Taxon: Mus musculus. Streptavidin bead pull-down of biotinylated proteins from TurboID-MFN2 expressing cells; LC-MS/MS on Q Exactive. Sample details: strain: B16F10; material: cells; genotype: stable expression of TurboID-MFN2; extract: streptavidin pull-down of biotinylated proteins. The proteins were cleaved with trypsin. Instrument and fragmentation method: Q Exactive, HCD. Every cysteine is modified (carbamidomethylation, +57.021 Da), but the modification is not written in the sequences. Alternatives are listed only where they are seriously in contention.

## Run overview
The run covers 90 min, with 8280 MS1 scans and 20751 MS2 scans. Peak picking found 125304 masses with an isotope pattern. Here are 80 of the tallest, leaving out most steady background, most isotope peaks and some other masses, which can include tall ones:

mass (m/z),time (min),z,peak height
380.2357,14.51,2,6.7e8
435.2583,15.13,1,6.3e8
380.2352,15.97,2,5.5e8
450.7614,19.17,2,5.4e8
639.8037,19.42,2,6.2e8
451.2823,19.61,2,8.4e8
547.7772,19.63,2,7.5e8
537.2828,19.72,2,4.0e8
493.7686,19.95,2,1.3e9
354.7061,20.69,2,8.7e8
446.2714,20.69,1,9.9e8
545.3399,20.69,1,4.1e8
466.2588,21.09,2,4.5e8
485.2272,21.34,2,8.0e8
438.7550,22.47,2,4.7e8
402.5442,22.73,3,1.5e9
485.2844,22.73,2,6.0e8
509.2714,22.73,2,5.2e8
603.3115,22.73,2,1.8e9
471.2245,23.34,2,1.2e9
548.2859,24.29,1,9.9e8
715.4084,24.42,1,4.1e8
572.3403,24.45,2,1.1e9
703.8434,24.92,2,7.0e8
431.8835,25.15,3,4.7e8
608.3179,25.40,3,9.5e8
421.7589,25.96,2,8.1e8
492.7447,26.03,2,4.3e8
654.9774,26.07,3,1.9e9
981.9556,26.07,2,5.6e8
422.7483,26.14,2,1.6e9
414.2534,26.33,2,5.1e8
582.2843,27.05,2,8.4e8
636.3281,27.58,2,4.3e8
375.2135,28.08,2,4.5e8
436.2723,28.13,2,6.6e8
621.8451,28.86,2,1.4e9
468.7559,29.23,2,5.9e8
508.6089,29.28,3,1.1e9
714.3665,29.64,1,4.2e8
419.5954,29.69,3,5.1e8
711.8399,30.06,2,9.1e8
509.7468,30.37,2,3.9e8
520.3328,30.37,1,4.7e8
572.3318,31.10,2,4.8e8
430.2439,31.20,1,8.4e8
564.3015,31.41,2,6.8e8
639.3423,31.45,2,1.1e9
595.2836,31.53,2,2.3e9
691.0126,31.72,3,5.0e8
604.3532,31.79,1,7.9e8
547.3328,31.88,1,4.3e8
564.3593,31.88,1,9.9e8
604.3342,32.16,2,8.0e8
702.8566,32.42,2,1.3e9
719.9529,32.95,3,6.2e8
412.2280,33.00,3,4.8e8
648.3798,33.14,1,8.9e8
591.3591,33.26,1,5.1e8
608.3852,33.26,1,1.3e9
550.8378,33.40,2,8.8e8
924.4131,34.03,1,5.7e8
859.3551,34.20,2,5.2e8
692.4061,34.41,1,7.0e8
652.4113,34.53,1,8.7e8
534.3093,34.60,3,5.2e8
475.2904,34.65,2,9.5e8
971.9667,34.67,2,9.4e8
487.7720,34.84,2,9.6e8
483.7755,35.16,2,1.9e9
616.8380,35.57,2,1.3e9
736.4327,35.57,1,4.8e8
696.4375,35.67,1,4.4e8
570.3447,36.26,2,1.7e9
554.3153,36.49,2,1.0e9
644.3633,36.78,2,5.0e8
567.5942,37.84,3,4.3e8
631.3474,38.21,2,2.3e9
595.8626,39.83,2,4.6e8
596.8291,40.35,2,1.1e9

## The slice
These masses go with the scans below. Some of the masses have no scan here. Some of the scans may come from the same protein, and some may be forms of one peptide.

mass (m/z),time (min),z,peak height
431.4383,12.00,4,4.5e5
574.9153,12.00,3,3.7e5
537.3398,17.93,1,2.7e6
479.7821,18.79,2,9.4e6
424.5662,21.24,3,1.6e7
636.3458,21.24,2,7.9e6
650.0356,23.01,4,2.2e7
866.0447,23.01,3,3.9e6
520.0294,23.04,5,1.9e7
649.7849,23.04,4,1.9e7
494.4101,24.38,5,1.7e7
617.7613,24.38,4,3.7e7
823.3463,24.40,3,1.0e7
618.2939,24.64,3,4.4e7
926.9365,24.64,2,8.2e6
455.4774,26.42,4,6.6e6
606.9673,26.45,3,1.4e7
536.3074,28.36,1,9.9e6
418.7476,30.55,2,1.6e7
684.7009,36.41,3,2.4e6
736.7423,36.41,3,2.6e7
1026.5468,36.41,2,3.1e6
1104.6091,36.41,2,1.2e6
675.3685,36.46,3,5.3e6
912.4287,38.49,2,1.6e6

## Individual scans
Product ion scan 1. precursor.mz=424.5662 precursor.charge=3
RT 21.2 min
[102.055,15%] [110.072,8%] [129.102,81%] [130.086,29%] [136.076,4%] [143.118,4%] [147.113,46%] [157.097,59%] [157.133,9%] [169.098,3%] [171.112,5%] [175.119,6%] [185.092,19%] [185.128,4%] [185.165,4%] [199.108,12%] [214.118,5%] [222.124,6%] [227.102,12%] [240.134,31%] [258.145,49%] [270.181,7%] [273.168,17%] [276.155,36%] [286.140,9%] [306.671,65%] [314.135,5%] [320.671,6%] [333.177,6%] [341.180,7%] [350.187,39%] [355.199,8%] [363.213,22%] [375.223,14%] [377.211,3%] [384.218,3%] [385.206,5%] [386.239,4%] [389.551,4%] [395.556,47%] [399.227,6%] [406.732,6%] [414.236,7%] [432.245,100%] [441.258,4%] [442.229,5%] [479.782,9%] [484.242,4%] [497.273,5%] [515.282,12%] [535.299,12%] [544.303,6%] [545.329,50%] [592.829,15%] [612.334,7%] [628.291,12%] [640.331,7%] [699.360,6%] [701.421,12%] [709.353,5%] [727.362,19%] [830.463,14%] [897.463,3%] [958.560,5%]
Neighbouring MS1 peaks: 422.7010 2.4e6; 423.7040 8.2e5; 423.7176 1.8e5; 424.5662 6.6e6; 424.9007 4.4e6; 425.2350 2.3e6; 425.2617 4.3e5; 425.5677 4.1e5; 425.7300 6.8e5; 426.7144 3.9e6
Match: SPEKEGVLGVEK (confidence 0.99)
From: AP-3 complex subunit delta-1 (Ap3d1, O54774)
Peak assignments:
m/z 102.055: immonium E
m/z 129.102: y1-18
m/z 130.086: y1-17
m/z 143.118: internal LG-28
m/z 147.113: y1
m/z 157.097: a2
m/z 171.112: internal LG
m/z 185.092: b2
m/z 199.108: internal PE-28
m/z 227.102: internal PE
m/z 258.145: y2-18
m/z 270.181: internal GVL
m/z 273.168: y5^2
m/z 276.155: y2
m/z 286.140: b5^2
m/z 314.135: b3
m/z 355.199: internal PEK
m/z 375.223: y3
m/z 395.556: y11^3
m/z 399.227: internal EGVL
m/z 406.732: y8-18^2
m/z 414.236: y4-18
m/z 432.245: y4
m/z 442.229: b4
m/z 479.782: y9^2
m/z 484.242: internal PEKE
m/z 535.299: y10-18^2
m/z 544.303: y10^2
m/z 545.329: y5
m/z 592.829: y11^2
m/z 628.291: b6
m/z 640.331: internal PEKEGV
m/z 701.421: y7
m/z 709.353: b7-18
m/z 727.362: b7
m/z 830.463: y8
m/z 897.463: b9
m/z 958.560: y9

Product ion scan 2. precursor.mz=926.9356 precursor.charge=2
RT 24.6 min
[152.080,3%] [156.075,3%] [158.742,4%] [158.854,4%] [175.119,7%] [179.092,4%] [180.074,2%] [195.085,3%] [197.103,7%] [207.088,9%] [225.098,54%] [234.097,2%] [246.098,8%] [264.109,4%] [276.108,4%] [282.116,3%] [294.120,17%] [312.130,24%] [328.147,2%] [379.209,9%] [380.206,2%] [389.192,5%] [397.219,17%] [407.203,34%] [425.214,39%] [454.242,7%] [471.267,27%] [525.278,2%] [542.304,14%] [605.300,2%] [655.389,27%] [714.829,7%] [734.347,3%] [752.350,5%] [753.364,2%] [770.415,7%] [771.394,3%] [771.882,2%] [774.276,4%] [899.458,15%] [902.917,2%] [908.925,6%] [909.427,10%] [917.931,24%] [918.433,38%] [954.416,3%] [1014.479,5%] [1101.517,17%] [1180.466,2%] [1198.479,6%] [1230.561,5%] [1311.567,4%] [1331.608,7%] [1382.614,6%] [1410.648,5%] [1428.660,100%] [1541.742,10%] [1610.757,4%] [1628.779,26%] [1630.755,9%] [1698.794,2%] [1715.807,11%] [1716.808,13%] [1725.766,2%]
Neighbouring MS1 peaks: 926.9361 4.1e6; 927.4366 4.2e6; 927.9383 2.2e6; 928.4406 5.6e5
Match: HSSLPTESDEDIAPAQR (confidence 0.99)
From: AP-3 complex subunit delta-1 (Ap3d1, O54774)
Peak assignments:
m/z 175.119: y1
m/z 197.103: a2
m/z 207.088: b2-18
m/z 225.098: b2
m/z 294.120: b3-18
m/z 312.130: b3
m/z 397.219: a4
m/z 407.203: b4-18
m/z 425.214: b4
m/z 454.242: y4-17
m/z 471.267: y4
m/z 525.278: y5-17
m/z 542.304: y5
m/z 605.300: b6-18
m/z 655.389: y6
m/z 714.829: y13^2
m/z 734.347: b7-18
m/z 752.350: b7
m/z 770.415: y7
m/z 899.458: y8
m/z 917.931: p-18^2
m/z 918.433: p-18^2 iso1
m/z 954.416: b9
m/z 1014.479: y9
m/z 1101.517: y10
m/z 1180.466: b11-18
m/z 1198.479: b11
m/z 1230.561: y11
m/z 1311.567: b12
m/z 1331.608: y12
m/z 1382.614: b13
m/z 1410.648: y13-18
m/z 1428.660: y13
m/z 1541.742: y14
m/z 1610.757: y15-18
m/z 1628.779: y15
m/z 1698.794: y16-17
m/z 1715.807: y16
m/z 1716.808: y16 iso1

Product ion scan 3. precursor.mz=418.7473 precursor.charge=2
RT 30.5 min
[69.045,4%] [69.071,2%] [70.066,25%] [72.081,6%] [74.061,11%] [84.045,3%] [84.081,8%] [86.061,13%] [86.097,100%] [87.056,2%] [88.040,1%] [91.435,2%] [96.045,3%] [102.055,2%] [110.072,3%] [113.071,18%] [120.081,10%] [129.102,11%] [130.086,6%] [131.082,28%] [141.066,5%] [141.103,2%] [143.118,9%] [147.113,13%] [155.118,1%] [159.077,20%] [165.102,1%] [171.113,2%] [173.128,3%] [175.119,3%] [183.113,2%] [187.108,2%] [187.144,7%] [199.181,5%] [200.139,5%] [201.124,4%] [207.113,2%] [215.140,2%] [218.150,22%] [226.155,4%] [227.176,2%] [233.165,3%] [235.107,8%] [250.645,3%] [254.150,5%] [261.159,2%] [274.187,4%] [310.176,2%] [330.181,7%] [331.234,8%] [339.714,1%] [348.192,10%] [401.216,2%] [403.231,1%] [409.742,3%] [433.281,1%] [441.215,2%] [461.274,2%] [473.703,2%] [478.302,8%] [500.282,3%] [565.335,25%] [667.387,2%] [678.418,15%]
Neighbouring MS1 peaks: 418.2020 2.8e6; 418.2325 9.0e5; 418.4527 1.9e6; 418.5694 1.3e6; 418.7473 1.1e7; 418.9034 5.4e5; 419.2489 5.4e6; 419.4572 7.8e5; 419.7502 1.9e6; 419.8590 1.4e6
Match: GTLSFIAK (confidence 0.99)
From: AP-3 complex subunit delta-1 (Ap3d1, O54774)
Peak assignments:
m/z 74.061: immonium T
m/z 84.081: immonium K-17
m/z 86.097: immonium L/I
m/z 120.081: immonium F
m/z 129.102: y1-18
m/z 130.086: y1-17
m/z 131.082: a2
m/z 141.066: b2-18
m/z 147.113: y1
m/z 159.077: b2
m/z 187.144: internal TL-28
m/z 200.139: y2-18
m/z 201.124: y2-17
m/z 207.113: internal SF-28
m/z 215.140: internal TL
m/z 218.150: y2
m/z 233.165: internal FI-28
m/z 235.107: internal SF
m/z 254.150: b3-18
m/z 261.159: internal FI
m/z 330.181: internal LSF-18
m/z 331.234: y3
m/z 339.714: y6^2
m/z 348.192: internal LSF
m/z 409.742: p-18^2
m/z 461.274: y4-17
m/z 478.302: y4
m/z 565.335: y5
m/z 678.418: y6

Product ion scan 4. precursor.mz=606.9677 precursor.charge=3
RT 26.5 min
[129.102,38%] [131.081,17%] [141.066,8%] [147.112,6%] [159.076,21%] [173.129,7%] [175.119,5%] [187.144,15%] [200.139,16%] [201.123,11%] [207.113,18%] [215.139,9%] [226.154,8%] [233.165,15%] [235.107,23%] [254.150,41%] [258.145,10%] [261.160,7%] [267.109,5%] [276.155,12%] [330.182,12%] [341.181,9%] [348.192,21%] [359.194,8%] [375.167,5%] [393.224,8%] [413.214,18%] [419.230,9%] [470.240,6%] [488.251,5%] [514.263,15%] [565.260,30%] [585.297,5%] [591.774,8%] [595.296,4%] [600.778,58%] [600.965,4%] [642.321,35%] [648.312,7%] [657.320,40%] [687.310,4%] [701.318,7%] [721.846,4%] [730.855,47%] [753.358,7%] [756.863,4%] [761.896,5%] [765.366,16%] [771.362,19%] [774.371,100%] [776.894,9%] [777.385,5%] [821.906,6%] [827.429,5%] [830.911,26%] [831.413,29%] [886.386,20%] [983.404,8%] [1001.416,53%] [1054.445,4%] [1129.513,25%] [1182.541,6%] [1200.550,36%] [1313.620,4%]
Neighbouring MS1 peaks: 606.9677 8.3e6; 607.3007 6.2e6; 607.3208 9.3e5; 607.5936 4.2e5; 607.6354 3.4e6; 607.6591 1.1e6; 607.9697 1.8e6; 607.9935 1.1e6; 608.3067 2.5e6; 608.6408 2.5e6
Compared with scan 3, the neutral mass is about 982.40 Da heavier. Recurring here: that scan's b2 and y1. Shifted by that mass, divided by the ion's charge: that scan's y2 to 1200.550 (y11 here), y6^2 to 830.911 (y15^2 here).
Match: GTLSFIAKDDEGATHEK (confidence 0.99)
From: AP-3 complex subunit delta-1 (Ap3d1, O54774)
Peak assignments:
m/z 129.102: y1-18
m/z 131.081: a2
m/z 141.066: b2-18
m/z 147.112: y1
m/z 159.076: b2
m/z 173.129: internal LS-28
m/z 187.144: internal TL-28
m/z 200.139: internal AK
m/z 201.123: internal LS
m/z 207.113: y3^2
m/z 215.139: internal TL
m/z 233.165: internal FI-28
m/z 235.107: internal SF
m/z 254.150: b3-18
m/z 258.145: y2-18
m/z 261.160: internal FI
m/z 267.109: internal HE
m/z 276.155: y2
m/z 330.182: internal LSF-18
m/z 341.181: b4-18
m/z 348.192: internal LSF
m/z 359.194: b4
m/z 413.214: y3
m/z 419.230: internal SFIA
m/z 488.251: b5-18
m/z 514.263: y4
m/z 565.260: y10^2
m/z 585.297: y5
m/z 591.774: y11-18^2
m/z 600.778: y11^2
m/z 600.965: p-18^3
m/z 642.321: y6
m/z 648.312: y12-18^2
m/z 657.320: y12^2
m/z 721.846: y13-18^2
m/z 730.855: y13^2
m/z 753.358: y7-18
m/z 765.366: y14-18^2
m/z 771.362: y7
m/z 774.371: y14^2
m/z 821.906: y15-18^2
m/z 830.911: y15^2
m/z 831.413: y15^2 iso1
m/z 886.386: y8
m/z 983.404: y9-18
m/z 1001.416: y9
m/z 1129.513: y10
m/z 1182.541: y11-18
m/z 1200.550: y11

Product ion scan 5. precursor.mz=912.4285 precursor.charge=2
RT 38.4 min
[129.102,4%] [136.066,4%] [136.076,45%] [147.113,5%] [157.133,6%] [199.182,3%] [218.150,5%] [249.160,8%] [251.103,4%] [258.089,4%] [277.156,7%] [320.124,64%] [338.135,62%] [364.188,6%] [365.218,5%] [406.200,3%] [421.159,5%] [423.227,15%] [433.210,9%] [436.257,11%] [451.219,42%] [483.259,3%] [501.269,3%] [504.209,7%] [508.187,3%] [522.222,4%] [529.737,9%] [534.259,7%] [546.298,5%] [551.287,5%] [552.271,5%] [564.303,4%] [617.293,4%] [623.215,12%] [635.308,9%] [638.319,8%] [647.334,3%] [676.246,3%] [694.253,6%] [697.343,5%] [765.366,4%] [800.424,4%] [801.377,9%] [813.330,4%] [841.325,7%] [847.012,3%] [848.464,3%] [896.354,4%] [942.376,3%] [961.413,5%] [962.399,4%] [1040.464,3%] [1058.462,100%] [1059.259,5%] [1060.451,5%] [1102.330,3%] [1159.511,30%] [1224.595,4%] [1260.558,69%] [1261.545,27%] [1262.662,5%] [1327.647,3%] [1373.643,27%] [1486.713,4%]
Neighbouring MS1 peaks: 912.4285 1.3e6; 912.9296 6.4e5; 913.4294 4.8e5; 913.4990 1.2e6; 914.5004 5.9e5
Match: SSYLITTPCYSDAFAK (confidence 0.99)
From: AP-3 complex subunit delta-1 (Ap3d1, O54774)
Peak assignments:
m/z 129.102: y1-18
m/z 136.076: immonium Y
m/z 147.113: y1
m/z 218.150: y2
m/z 249.160: internal YL-28
m/z 251.103: internal SY
m/z 258.089: internal PC
m/z 277.156: internal YL
m/z 320.124: b3-18
m/z 338.135: b3
m/z 364.188: internal SYL
m/z 365.218: y3
m/z 423.227: a4
m/z 433.210: b4-18
m/z 436.257: y4
m/z 451.219: b4
m/z 508.187: internal PCYS
m/z 529.737: y9^2
m/z 534.259: y5-17
m/z 546.298: b5-18
m/z 551.287: y5
m/z 564.303: b5
m/z 623.215: internal PCYSD
m/z 638.319: y6
m/z 647.334: b6-18
m/z 694.253: internal PCYSDA
m/z 801.377: y7
m/z 961.413: y8
m/z 1058.462: y9
m/z 1159.511: y10
m/z 1260.558: y11
m/z 1373.643: y12
m/z 1486.713: y13

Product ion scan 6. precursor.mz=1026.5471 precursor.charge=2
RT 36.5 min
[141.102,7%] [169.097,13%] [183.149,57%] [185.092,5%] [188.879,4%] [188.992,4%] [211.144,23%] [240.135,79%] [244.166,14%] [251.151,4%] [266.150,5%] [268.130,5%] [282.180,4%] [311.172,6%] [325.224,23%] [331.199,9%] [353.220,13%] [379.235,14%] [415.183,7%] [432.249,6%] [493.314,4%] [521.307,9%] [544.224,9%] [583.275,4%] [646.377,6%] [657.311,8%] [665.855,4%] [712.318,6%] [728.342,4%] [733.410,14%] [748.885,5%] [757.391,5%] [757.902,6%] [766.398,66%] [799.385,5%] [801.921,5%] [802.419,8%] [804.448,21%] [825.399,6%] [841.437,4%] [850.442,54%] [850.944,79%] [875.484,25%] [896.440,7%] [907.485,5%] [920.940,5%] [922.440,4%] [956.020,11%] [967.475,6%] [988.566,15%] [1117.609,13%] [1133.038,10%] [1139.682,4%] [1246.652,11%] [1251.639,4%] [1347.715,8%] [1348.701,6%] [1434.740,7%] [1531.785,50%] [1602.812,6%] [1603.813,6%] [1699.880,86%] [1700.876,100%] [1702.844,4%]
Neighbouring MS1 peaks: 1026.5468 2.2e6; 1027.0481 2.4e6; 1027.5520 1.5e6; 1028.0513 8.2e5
Match: AAPIPAPSTEELAASTITSPK (confidence 0.99)
From: AP-3 complex subunit delta-1 (Ap3d1, O54774)
Peak assignments:
m/z 141.102: internal AP-28
m/z 169.097: internal AP
m/z 183.149: internal PI-28
m/z 185.092: internal PS
m/z 211.144: internal PI
m/z 240.135: b3
m/z 244.166: y2
m/z 266.150: internal PAP
m/z 282.180: internal API
m/z 325.224: a4
m/z 331.199: y3
m/z 353.220: b4
m/z 379.235: internal APIP
m/z 415.183: internal PSTE
m/z 432.249: y4
m/z 493.314: a6
m/z 521.307: b6
m/z 544.224: internal PSTEE
m/z 583.275: internal PAPSTE
m/z 646.377: y6
m/z 657.311: internal PSTEEL
m/z 733.410: y7
m/z 757.391: y15-18^2
m/z 766.398: y15^2
m/z 801.921: y16^2
m/z 802.419: y16^2 iso1
m/z 804.448: y8
m/z 841.437: y17-18^2
m/z 850.442: y17^2
m/z 850.944: y17^2 iso1
m/z 875.484: y9
m/z 988.566: y10
m/z 1117.609: y11
m/z 1246.652: y12
m/z 1347.715: y13
m/z 1434.740: y14
m/z 1531.785: y15
m/z 1602.812: y16
m/z 1603.813: y16 iso1
m/z 1699.880: y17
m/z 1700.876: y17 iso1

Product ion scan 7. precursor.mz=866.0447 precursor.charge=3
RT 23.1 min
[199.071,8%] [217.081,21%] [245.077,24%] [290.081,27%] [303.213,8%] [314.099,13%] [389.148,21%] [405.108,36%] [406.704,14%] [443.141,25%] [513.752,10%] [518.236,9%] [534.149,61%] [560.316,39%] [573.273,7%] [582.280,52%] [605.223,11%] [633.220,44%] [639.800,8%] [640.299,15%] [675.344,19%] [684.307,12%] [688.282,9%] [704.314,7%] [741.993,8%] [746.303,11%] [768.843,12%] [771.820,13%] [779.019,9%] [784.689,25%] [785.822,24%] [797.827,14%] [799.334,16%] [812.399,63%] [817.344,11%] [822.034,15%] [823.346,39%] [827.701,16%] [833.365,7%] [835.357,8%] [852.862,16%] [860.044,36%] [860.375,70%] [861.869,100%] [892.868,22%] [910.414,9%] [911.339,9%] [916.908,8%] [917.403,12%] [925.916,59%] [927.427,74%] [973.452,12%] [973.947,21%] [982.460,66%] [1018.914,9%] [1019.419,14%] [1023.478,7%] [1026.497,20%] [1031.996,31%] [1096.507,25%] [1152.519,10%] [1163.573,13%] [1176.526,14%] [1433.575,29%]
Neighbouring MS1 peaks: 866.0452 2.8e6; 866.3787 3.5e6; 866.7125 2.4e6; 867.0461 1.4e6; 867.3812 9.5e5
Match: DECEVLKGEEEDHVDHDQERK (confidence 0.99)
From: AP-3 complex subunit delta-1 (Ap3d1, O54774)
Peak assignments:
m/z 217.081: a2
m/z 245.077: b2
m/z 290.081: internal EC
m/z 303.213: y2
m/z 389.148: internal CEV
m/z 405.108: b3
m/z 406.704: y6^2
m/z 513.752: y8^2
m/z 534.149: b4
m/z 560.316: y4
m/z 573.273: y9-18^2
m/z 582.280: y9^2
m/z 605.223: a5
m/z 633.220: b5
m/z 639.800: y10^2
m/z 675.344: y5
m/z 704.314: y11^2
m/z 746.303: b6
m/z 768.843: y12^2
m/z 784.689: y19^3
m/z 785.822: b13^2
m/z 812.399: y6
m/z 827.701: y20^3
m/z 833.365: y13^2
m/z 835.357: b14^2
m/z 852.862: y14-18^2
m/z 860.044: p-18^3
m/z 860.375: p-17^3
m/z 861.869: y14^2
m/z 892.868: b15^2
m/z 916.908: y15-18^2
m/z 917.403: y15-17^2
m/z 925.916: y15^2
m/z 927.427: y7
m/z 973.452: y16-18^2
m/z 973.947: y16-17^2
m/z 982.460: y16^2
m/z 1018.914: b17^2
m/z 1019.419: b17^2 iso1
m/z 1023.478: y17-17^2
m/z 1026.497: y8
m/z 1031.996: y17^2
m/z 1096.507: y18^2
m/z 1176.526: y19^2
m/z 1433.575: b12

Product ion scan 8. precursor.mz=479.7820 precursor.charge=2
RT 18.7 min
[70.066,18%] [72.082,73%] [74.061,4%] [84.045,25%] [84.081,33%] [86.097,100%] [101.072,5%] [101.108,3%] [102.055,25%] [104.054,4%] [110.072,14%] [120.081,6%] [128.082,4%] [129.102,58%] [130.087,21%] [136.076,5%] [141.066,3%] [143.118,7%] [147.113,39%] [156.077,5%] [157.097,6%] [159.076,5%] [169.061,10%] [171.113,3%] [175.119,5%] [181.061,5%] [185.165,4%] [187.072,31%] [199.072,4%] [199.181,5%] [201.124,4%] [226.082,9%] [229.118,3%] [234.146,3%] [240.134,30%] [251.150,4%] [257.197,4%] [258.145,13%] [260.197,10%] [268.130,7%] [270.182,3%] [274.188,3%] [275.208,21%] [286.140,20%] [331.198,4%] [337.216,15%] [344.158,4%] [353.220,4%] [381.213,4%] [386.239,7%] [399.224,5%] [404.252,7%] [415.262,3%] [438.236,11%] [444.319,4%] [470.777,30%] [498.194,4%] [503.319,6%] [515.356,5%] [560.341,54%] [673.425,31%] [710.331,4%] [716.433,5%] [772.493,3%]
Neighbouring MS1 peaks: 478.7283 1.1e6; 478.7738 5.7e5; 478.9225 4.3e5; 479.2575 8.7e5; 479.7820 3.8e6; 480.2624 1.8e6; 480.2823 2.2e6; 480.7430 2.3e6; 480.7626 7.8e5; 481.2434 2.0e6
Match: EGVLGVEKK (confidence 0.99)
From: AP-3 complex subunit delta-1 (Ap3d1, O54774)
Peak assignments:
m/z 72.082: immonium V
m/z 84.045: immonium E-18
m/z 84.081: immonium K-17
m/z 86.097: immonium L/I
m/z 101.108: immonium K
m/z 102.055: a1
m/z 129.102: y1-18
m/z 130.087: y1-17
m/z 143.118: internal LG-28
m/z 147.113: y1
m/z 157.097: internal GV
m/z 159.076: a2
m/z 169.061: b2-18
m/z 171.113: internal LG
m/z 187.072: b2
m/z 201.124: internal VE-28
m/z 229.118: internal VE
m/z 257.197: y2-18
m/z 258.145: a3
m/z 268.130: b3-18
m/z 270.182: internal GVL
m/z 275.208: y2
m/z 286.140: b3
m/z 337.216: y6^2
m/z 381.213: b4-18
m/z 386.239: y3-18
m/z 399.224: b4
m/z 404.252: y3
m/z 415.262: y8^2
m/z 438.236: b5-18
m/z 470.777: p-18^2
m/z 503.319: y4
m/z 560.341: y5
m/z 673.425: y6
m/z 772.493: y7

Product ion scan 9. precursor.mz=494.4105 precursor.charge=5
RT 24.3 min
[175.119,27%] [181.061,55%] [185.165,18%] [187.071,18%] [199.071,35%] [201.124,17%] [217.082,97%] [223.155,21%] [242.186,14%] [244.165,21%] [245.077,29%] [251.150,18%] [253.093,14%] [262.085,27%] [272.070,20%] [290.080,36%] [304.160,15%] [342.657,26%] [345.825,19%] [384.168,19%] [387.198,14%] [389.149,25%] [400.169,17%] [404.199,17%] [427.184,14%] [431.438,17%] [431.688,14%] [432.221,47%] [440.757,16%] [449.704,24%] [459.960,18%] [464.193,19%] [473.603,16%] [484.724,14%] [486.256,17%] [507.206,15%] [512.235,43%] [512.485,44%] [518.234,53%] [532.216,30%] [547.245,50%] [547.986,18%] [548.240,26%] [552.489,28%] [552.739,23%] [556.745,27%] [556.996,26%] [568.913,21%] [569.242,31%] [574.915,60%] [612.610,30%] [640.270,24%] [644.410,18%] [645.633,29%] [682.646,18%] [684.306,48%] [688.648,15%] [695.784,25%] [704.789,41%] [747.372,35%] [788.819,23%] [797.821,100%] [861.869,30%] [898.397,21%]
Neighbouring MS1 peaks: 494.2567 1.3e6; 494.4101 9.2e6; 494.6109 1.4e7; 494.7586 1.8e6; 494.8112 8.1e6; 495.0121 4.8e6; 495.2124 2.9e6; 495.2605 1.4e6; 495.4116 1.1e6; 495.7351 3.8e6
Compared with scan 7, the neutral mass is about 128.10 Da lighter. The peaks in common include scan 7's b2. Moved by the same mass, divided by the ion's charge: scan 7's y2 to 175.119 (y1 here), y4 to 432.221 (y3 here), y5 to 547.245 (y4 here), y6 to 684.306 (y5 here), y6^2 to 342.657 (y5^2 here).
Match: DECEVLKGEEEDHVDHDQER (confidence 0.99)
From: AP-3 complex subunit delta-1 (Ap3d1, O54774)
Peak assignments:
m/z 175.119: y1
m/z 187.071: internal GE
m/z 217.082: a2
m/z 242.186: internal LK
m/z 245.077: b2
m/z 253.093: internal DH
m/z 262.085: internal EC-28
m/z 272.070: internal EC-18
m/z 290.080: internal EC
m/z 304.160: y2
m/z 342.657: y5^2
m/z 345.825: y8^3
m/z 384.168: y9^3
m/z 389.149: internal CEV
m/z 400.169: y6^2
m/z 427.184: y10^3
m/z 432.221: y3
m/z 449.704: y7^2
m/z 518.234: y8^2
m/z 532.216: y13^3
m/z 547.245: y4
m/z 574.915: y14^3
m/z 612.610: y15^3
m/z 640.270: y10^2
m/z 645.633: y16^3
m/z 684.306: y5
m/z 688.648: y17^3
m/z 695.784: y11-18^2
m/z 704.789: y11^2
m/z 788.819: y13-18^2
m/z 797.821: y13^2
m/z 861.869: y14^2
m/z 898.397: y7

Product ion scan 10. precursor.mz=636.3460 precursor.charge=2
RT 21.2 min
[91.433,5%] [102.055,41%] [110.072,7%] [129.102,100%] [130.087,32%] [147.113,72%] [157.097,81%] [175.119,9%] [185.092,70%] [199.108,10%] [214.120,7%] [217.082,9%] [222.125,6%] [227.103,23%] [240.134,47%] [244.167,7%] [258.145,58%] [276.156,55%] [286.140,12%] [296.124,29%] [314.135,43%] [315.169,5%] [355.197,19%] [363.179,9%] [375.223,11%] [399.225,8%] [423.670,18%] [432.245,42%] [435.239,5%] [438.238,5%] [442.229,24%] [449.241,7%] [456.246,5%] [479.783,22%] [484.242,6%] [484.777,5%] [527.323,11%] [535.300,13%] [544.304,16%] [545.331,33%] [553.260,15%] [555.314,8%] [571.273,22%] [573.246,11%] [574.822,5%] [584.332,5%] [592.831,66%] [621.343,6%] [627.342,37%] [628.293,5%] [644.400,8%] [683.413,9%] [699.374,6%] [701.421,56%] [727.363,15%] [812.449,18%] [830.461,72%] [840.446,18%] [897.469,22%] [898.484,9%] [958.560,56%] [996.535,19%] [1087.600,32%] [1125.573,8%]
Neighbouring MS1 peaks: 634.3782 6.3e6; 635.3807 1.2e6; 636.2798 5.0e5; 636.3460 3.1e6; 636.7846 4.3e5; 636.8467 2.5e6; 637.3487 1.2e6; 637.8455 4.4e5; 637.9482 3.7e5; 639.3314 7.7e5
Same neutral mass as scan 1, at another charge and at about the same time. The peaks in common include scan 1's y4, y5, y7, y8, y9, y9^2, y10^2 and y11^2.
Match: SPEKEGVLGVEK (confidence 0.99)
From: AP-3 complex subunit delta-1 (Ap3d1, O54774)
Peak assignments:
m/z 102.055: immonium E
m/z 129.102: y1-18
m/z 130.087: y1-17
m/z 147.113: y1
m/z 157.097: a2
m/z 185.092: b2
m/z 199.108: internal PE-28
m/z 227.103: internal PE
m/z 258.145: y2-18
m/z 276.156: y2
m/z 286.140: a3
m/z 296.124: b3-18
m/z 314.135: b3
m/z 315.169: internal KEG
m/z 355.197: internal PEK
m/z 375.223: y3
m/z 399.225: internal EGVL
m/z 432.245: y4
m/z 442.229: b4
m/z 449.241: b9^2
m/z 479.783: y9^2
m/z 484.242: internal PEKE
m/z 527.323: y5-18
m/z 535.300: y10-18^2
m/z 544.304: y10^2
m/z 545.331: y5
m/z 553.260: b5-18
m/z 571.273: b5
m/z 592.831: y11^2
m/z 627.342: p-18^2
m/z 628.293: b6
m/z 644.400: y6
m/z 683.413: y7-18
m/z 701.421: y7
m/z 727.363: b7
m/z 812.449: y8-18
m/z 830.461: y8
m/z 840.446: b8
m/z 897.469: b9
m/z 958.560: y9
m/z 996.535: b10
m/z 1087.600: y10
m/z 1125.573: b11

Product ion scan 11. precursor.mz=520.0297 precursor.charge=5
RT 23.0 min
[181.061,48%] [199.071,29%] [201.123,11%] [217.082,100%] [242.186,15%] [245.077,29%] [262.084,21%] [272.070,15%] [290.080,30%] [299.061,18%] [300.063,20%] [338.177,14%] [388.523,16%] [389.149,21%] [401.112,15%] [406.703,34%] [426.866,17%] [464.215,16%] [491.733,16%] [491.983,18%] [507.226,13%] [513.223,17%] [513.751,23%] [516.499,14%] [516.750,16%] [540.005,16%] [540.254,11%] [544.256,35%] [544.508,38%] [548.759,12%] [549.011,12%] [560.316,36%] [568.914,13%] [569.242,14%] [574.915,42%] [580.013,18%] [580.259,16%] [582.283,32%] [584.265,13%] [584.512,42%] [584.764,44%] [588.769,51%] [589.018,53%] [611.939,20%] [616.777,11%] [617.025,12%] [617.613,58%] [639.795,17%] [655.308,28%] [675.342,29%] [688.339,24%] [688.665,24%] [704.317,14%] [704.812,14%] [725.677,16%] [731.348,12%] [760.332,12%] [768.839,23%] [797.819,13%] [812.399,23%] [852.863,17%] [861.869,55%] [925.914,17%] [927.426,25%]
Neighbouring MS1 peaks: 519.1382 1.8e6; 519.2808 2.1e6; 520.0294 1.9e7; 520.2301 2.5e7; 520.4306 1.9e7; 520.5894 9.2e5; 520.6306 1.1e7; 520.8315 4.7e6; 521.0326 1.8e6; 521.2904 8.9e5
Same neutral mass as scan 7, in a different charge state and at about the same time. Recurring here: scan 7's y7, y8^2, y9^2, y10^2, y11^2, y12^2, y14^2 and y15^2.
Match: DECEVLKGEEEDHVDHDQERK (confidence 0.99)
From: AP-3 complex subunit delta-1 (Ap3d1, O54774)
Peak assignments:
m/z 217.082: a2
m/z 242.186: internal LK
m/z 245.077: b2
m/z 262.084: internal EC-28
m/z 272.070: internal EC-18
m/z 290.080: internal EC
m/z 338.177: y5^2
m/z 388.523: y9^3
m/z 389.149: internal CEV
m/z 406.703: y6^2
m/z 426.866: y10^3
m/z 464.215: y7^2
m/z 513.751: y8^2
m/z 560.316: y4
m/z 574.915: y14^3
m/z 582.283: y9^2
m/z 617.613: y15^3
m/z 639.795: y10^2
m/z 655.308: y16^3
m/z 675.342: y5
m/z 688.339: y17^3
m/z 704.317: y11^2
m/z 731.348: y18^3
m/z 760.332: y12-17^2
m/z 768.839: y12^2
m/z 812.399: y6
m/z 852.863: y14-18^2
m/z 861.869: y14^2
m/z 925.914: y15^2
m/z 927.426: y7

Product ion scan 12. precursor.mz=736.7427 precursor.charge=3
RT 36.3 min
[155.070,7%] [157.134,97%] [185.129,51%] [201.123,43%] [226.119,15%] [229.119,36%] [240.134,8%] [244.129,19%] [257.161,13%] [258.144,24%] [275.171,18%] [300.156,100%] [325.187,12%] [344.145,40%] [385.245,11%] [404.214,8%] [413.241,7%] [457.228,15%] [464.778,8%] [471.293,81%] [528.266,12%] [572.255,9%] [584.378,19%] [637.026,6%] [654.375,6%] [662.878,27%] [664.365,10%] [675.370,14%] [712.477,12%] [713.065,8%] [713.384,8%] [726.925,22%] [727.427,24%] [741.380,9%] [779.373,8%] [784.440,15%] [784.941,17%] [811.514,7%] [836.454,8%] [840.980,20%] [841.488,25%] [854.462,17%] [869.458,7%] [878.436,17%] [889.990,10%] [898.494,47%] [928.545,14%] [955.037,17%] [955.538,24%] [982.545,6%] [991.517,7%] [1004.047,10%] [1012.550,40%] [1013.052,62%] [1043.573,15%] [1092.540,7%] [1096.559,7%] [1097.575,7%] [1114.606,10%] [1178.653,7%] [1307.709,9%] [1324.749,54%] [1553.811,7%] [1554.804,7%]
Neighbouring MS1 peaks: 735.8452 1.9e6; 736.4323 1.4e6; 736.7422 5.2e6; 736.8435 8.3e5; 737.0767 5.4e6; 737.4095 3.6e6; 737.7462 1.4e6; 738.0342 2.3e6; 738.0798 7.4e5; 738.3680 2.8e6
Match: ALDIDLDKPLADSEKLPVQK (confidence 0.99)
From: AP-3 complex subunit delta-1 (Ap3d1, O54774)
Peak assignments:
m/z 157.134: a2
m/z 185.129: b2
m/z 201.123: internal LD-28
m/z 229.119: internal LD
m/z 244.129: internal DK
m/z 257.161: y2-18
m/z 258.144: y2-17
m/z 275.171: y2
m/z 300.156: b3
m/z 325.187: internal PVQ
m/z 344.145: internal DID
m/z 385.245: a4
m/z 413.241: b4
m/z 457.228: internal LDID
m/z 464.778: y8^2
m/z 471.293: y4
m/z 528.266: b5
m/z 584.378: y5
m/z 637.026: y17^3
m/z 662.878: y12^2
m/z 675.370: y18^3
m/z 712.477: y6
m/z 713.065: y19^3
m/z 726.925: y13^2
m/z 727.427: y13^2 iso1
m/z 784.440: y14^2
m/z 784.941: y14^2 iso1
m/z 840.980: y15^2
m/z 841.488: y15^2 iso1
m/z 889.990: y16-17^2
m/z 898.494: y16^2
m/z 928.545: y8
m/z 955.037: y17^2
m/z 955.538: y17^2 iso1
m/z 1012.550: y18^2
m/z 1013.052: y18^2 iso1
m/z 1043.573: y9
m/z 1097.575: y10-17
m/z 1114.606: y10
m/z 1324.749: y12

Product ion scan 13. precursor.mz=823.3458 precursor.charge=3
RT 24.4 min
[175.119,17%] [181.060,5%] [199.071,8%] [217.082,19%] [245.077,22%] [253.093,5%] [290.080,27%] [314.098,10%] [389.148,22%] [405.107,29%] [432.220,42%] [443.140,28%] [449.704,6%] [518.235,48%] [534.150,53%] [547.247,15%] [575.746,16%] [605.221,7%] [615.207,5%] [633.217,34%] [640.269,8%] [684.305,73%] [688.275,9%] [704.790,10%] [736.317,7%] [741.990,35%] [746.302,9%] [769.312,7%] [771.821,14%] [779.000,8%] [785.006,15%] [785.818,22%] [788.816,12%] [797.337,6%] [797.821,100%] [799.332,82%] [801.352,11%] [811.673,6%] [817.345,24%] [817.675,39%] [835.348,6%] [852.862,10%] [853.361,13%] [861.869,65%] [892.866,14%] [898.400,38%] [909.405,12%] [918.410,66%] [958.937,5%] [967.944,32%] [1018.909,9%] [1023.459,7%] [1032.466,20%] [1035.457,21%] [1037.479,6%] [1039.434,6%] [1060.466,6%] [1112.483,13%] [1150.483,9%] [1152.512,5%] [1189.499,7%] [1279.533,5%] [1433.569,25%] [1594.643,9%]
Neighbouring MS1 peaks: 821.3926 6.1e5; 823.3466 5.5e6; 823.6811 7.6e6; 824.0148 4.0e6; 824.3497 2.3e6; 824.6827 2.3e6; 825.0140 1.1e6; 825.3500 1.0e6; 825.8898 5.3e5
The same neutral mass as scan 9, in a different charge state and at about the same time. Recurring here: that scan's y5, y7, y7^2, y8^2, y10^2, y11^2, y13^2 and y14^2.
Match: DECEVLKGEEEDHVDHDQER (confidence 0.99)
From: AP-3 complex subunit delta-1 (Ap3d1, O54774)
Peak assignments:
m/z 175.119: y1
m/z 217.082: a2
m/z 245.077: b2
m/z 253.093: internal DH
m/z 290.080: internal EC
m/z 389.148: internal CEV
m/z 405.107: b3
m/z 432.220: y3
m/z 449.704: y7^2
m/z 518.235: y8^2
m/z 534.150: b4
m/z 547.247: y4
m/z 575.746: y9^2
m/z 605.221: a5
m/z 615.207: b5-18
m/z 633.217: b5
m/z 640.269: y10^2
m/z 684.305: y5
m/z 704.790: y11^2
m/z 741.990: y18^3
m/z 746.302: b6
m/z 769.312: y12^2
m/z 785.006: y19^3
m/z 785.818: b13^2
m/z 788.816: y13-18^2
m/z 797.821: y13^2
m/z 799.332: y6
m/z 817.345: p-18^3
m/z 817.675: p-17^3
m/z 835.348: b14^2
m/z 852.862: y14-18^2
m/z 853.361: y14-17^2
m/z 861.869: y14^2
m/z 892.866: b15^2
m/z 898.400: y7
m/z 909.405: y15-18^2
m/z 918.410: y15^2
m/z 958.937: y16-18^2
m/z 967.944: y16^2
m/z 1018.909: b17^2
m/z 1023.459: y17-18^2
m/z 1032.466: y17^2
m/z 1035.457: y8
m/z 1060.466: b9
m/z 1112.483: y18^2
m/z 1150.483: y9
m/z 1189.499: b10
m/z 1279.533: y10
m/z 1433.569: b12
m/z 1594.643: y13

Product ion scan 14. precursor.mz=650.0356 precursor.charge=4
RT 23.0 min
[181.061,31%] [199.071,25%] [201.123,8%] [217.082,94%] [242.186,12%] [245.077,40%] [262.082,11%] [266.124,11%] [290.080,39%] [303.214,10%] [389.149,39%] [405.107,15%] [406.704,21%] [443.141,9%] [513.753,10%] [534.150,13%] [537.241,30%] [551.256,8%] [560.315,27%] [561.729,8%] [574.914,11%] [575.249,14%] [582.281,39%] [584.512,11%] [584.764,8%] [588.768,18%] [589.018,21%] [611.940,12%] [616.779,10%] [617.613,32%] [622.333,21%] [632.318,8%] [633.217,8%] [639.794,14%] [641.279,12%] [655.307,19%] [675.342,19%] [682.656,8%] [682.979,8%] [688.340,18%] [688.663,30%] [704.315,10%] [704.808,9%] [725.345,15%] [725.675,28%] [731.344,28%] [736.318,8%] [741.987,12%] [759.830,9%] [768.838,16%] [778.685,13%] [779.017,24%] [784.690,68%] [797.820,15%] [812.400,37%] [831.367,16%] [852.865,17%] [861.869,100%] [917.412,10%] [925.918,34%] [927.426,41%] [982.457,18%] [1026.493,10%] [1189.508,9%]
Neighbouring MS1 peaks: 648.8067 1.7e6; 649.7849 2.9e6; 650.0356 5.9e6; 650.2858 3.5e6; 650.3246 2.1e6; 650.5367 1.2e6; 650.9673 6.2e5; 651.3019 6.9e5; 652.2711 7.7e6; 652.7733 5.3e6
Match: DECEVLKGEEEDHVDHDQERK via the M+1 peak (confidence 0.99)
From: AP-3 complex subunit delta-1 (Ap3d1, O54774)
Peak assignments:
m/z 217.082: a2
m/z 242.186: internal LK
m/z 245.077: b2
m/z 290.080: internal EC
m/z 303.214: y2
m/z 389.149: internal CEV
m/z 405.107: b3
m/z 406.704: y6^2
m/z 513.753: y8^2
m/z 534.150: b4
m/z 560.315: y4
m/z 574.914: y14^3
m/z 575.249: y14^3 iso1
m/z 582.281: y9^2
m/z 588.768: y19^4
m/z 589.018: y19^4 iso1
m/z 617.613: y15^3
m/z 633.217: b5
m/z 639.794: y10^2
m/z 655.307: y16^3
m/z 675.342: y5
m/z 704.315: y11^2
m/z 731.344: y18^3
m/z 759.830: y12-18^2
m/z 768.838: y12^2
m/z 784.690: y19^3
m/z 812.400: y6
m/z 852.865: y14-18^2
m/z 861.869: y14^2
m/z 925.918: y15^2
m/z 927.426: y7
m/z 982.457: y16^2
m/z 1026.493: y8
m/z 1189.508: b10

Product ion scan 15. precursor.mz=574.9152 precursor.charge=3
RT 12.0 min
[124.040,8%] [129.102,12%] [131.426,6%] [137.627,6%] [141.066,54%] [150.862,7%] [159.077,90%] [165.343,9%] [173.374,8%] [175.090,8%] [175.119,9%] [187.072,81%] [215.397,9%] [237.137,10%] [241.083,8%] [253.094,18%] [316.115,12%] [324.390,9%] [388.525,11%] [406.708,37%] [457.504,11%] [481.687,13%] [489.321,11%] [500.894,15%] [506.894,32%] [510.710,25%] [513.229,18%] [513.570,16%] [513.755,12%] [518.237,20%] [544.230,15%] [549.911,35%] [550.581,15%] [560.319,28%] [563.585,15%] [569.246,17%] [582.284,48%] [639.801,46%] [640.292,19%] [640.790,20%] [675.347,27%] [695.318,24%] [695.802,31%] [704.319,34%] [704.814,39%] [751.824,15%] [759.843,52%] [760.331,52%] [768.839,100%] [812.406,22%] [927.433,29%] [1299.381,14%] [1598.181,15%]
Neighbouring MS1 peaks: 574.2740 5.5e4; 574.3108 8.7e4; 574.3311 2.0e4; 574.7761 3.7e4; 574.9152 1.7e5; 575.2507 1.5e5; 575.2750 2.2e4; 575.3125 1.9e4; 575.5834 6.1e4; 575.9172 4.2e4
Against scan 11, this peptide measures about 873.39 Da lighter. Recurring here: that scan's y6, y6^2, y7, y8^2, y9^2, y10^2, y11^2 and y12^2.
Match: GEEEDHVDHDQERK (confidence 0.99)
From: AP-3 complex subunit delta-1 (Ap3d1, O54774)
Peak assignments:
m/z 129.102: y1-18
m/z 159.077: a2
m/z 187.072: b2
m/z 237.137: internal HV
m/z 253.094: internal DH
m/z 316.115: b3
m/z 406.708: y6^2
m/z 513.755: y8^2
m/z 560.319: y4
m/z 569.246: p-17^3
m/z 582.284: y9^2
m/z 639.801: y10^2
m/z 675.347: y5
m/z 695.318: y11-18^2
m/z 695.802: y11-17^2
m/z 704.319: y11^2
m/z 704.814: y11^2 iso1
m/z 759.843: y12-18^2
m/z 760.331: y12-17^2
m/z 768.839: y12^2
m/z 812.406: y6
m/z 927.433: y7

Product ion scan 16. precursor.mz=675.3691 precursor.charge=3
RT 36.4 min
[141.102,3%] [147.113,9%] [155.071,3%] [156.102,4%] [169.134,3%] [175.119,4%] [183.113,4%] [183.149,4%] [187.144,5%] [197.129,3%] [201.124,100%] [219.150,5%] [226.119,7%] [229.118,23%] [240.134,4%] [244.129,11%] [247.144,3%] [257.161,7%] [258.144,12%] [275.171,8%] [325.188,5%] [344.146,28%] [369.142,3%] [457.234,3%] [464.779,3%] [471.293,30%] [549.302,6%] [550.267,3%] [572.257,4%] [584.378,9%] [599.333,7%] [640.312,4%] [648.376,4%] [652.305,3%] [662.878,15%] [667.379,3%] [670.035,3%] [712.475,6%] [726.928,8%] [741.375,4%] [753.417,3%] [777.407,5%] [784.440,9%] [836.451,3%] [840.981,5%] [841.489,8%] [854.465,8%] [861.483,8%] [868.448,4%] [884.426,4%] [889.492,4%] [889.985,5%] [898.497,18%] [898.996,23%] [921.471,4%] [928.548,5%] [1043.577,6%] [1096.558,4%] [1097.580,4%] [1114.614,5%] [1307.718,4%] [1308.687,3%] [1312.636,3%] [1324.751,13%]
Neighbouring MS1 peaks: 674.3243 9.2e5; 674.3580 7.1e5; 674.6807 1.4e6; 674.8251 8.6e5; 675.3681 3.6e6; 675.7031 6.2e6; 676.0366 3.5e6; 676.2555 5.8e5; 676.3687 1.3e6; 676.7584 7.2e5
Relative to scan 12, this peptide measures about 184.12 Da lighter. Recurring here: scan 12's y9, y10, y12, y12^2, y13^2, y14^2, y15^2 and y16^2. Moved by the same mass: scan 12's b4 to 229.118 (b2 here), b5 to 344.146 (b3 here).
Match: DIDLDKPLADSEKLPVQK (confidence 0.99)
From: AP-3 complex subunit delta-1 (Ap3d1, O54774)
Peak assignments:
m/z 147.113: y1
m/z 169.134: internal PV-28
m/z 197.129: internal PV
m/z 201.124: a2
m/z 229.118: b2
m/z 244.129: internal DK
m/z 257.161: y2-18
m/z 258.144: y2-17
m/z 275.171: y2
m/z 325.188: internal PVQ
m/z 344.146: b3
m/z 457.234: b4
m/z 464.779: y8^2
m/z 471.293: y4
m/z 549.302: y10-17^2
m/z 572.257: b5
m/z 584.378: y5
m/z 599.333: y16^3
m/z 662.878: y12^2
m/z 712.475: y6
m/z 726.928: y13^2
m/z 777.407: b14^2
m/z 784.440: y14^2
m/z 840.981: y15^2
m/z 841.489: y15^2 iso1
m/z 889.492: y16-18^2
m/z 889.985: y16-17^2
m/z 898.497: y16^2
m/z 898.996: y16^2 iso1
m/z 928.548: y8
m/z 1043.577: y9
m/z 1096.558: b10
m/z 1097.580: y10-17
m/z 1114.614: y10
m/z 1307.718: y12-17
m/z 1312.636: b12
m/z 1324.751: y12

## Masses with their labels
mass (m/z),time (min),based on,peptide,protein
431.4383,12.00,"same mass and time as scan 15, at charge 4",GEEEDHVDHDQERK,Ap3d1
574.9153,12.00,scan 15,GEEEDHVDHDQERK,Ap3d1
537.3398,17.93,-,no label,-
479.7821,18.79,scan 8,EGVLGVEKK,Ap3d1
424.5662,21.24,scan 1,SPEKEGVLGVEK,Ap3d1
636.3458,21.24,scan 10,SPEKEGVLGVEK,Ap3d1
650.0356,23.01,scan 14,DECEVLKGEEEDHVDHDQERK via the M+1 peak,Ap3d1
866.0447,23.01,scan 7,DECEVLKGEEEDHVDHDQERK,Ap3d1
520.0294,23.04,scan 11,DECEVLKGEEEDHVDHDQERK,Ap3d1
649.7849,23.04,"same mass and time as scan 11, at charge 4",DECEVLKGEEEDHVDHDQERK,Ap3d1
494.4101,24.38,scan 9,DECEVLKGEEEDHVDHDQER,Ap3d1
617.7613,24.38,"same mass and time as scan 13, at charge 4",DECEVLKGEEEDHVDHDQER,Ap3d1
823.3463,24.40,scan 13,DECEVLKGEEEDHVDHDQER,Ap3d1
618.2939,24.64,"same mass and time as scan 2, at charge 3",HSSLPTESDEDIAPAQR,Ap3d1
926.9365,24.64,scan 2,HSSLPTESDEDIAPAQR,Ap3d1
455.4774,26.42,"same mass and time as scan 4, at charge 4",GTLSFIAKDDEGATHEK,Ap3d1
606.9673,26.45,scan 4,GTLSFIAKDDEGATHEK,Ap3d1
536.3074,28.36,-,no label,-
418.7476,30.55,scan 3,GTLSFIAK,Ap3d1
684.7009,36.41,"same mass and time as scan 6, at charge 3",AAPIPAPSTEELAASTITSPK,Ap3d1
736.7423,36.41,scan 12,ALDIDLDKPLADSEKLPVQK,Ap3d1
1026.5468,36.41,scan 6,AAPIPAPSTEELAASTITSPK,Ap3d1
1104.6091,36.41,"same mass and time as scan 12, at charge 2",ALDIDLDKPLADSEKLPVQK,Ap3d1
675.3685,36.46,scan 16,DIDLDKPLADSEKLPVQK,Ap3d1
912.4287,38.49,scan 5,SSYLITTPCYSDAFAK,Ap3d1

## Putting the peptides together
- Scans 1, 2, 3, 4, 5, 6, 7, 8, 9, 10, 11, 12, 13, 14, 15 and 16: 12 peptides of AP-3 complex subunit delta-1 (Ap3d1, O54774). These scans cover residues 753-769, 797-816, 825-837, 875-916, 1065-1081 and 1091-1106 of its 1199 residues.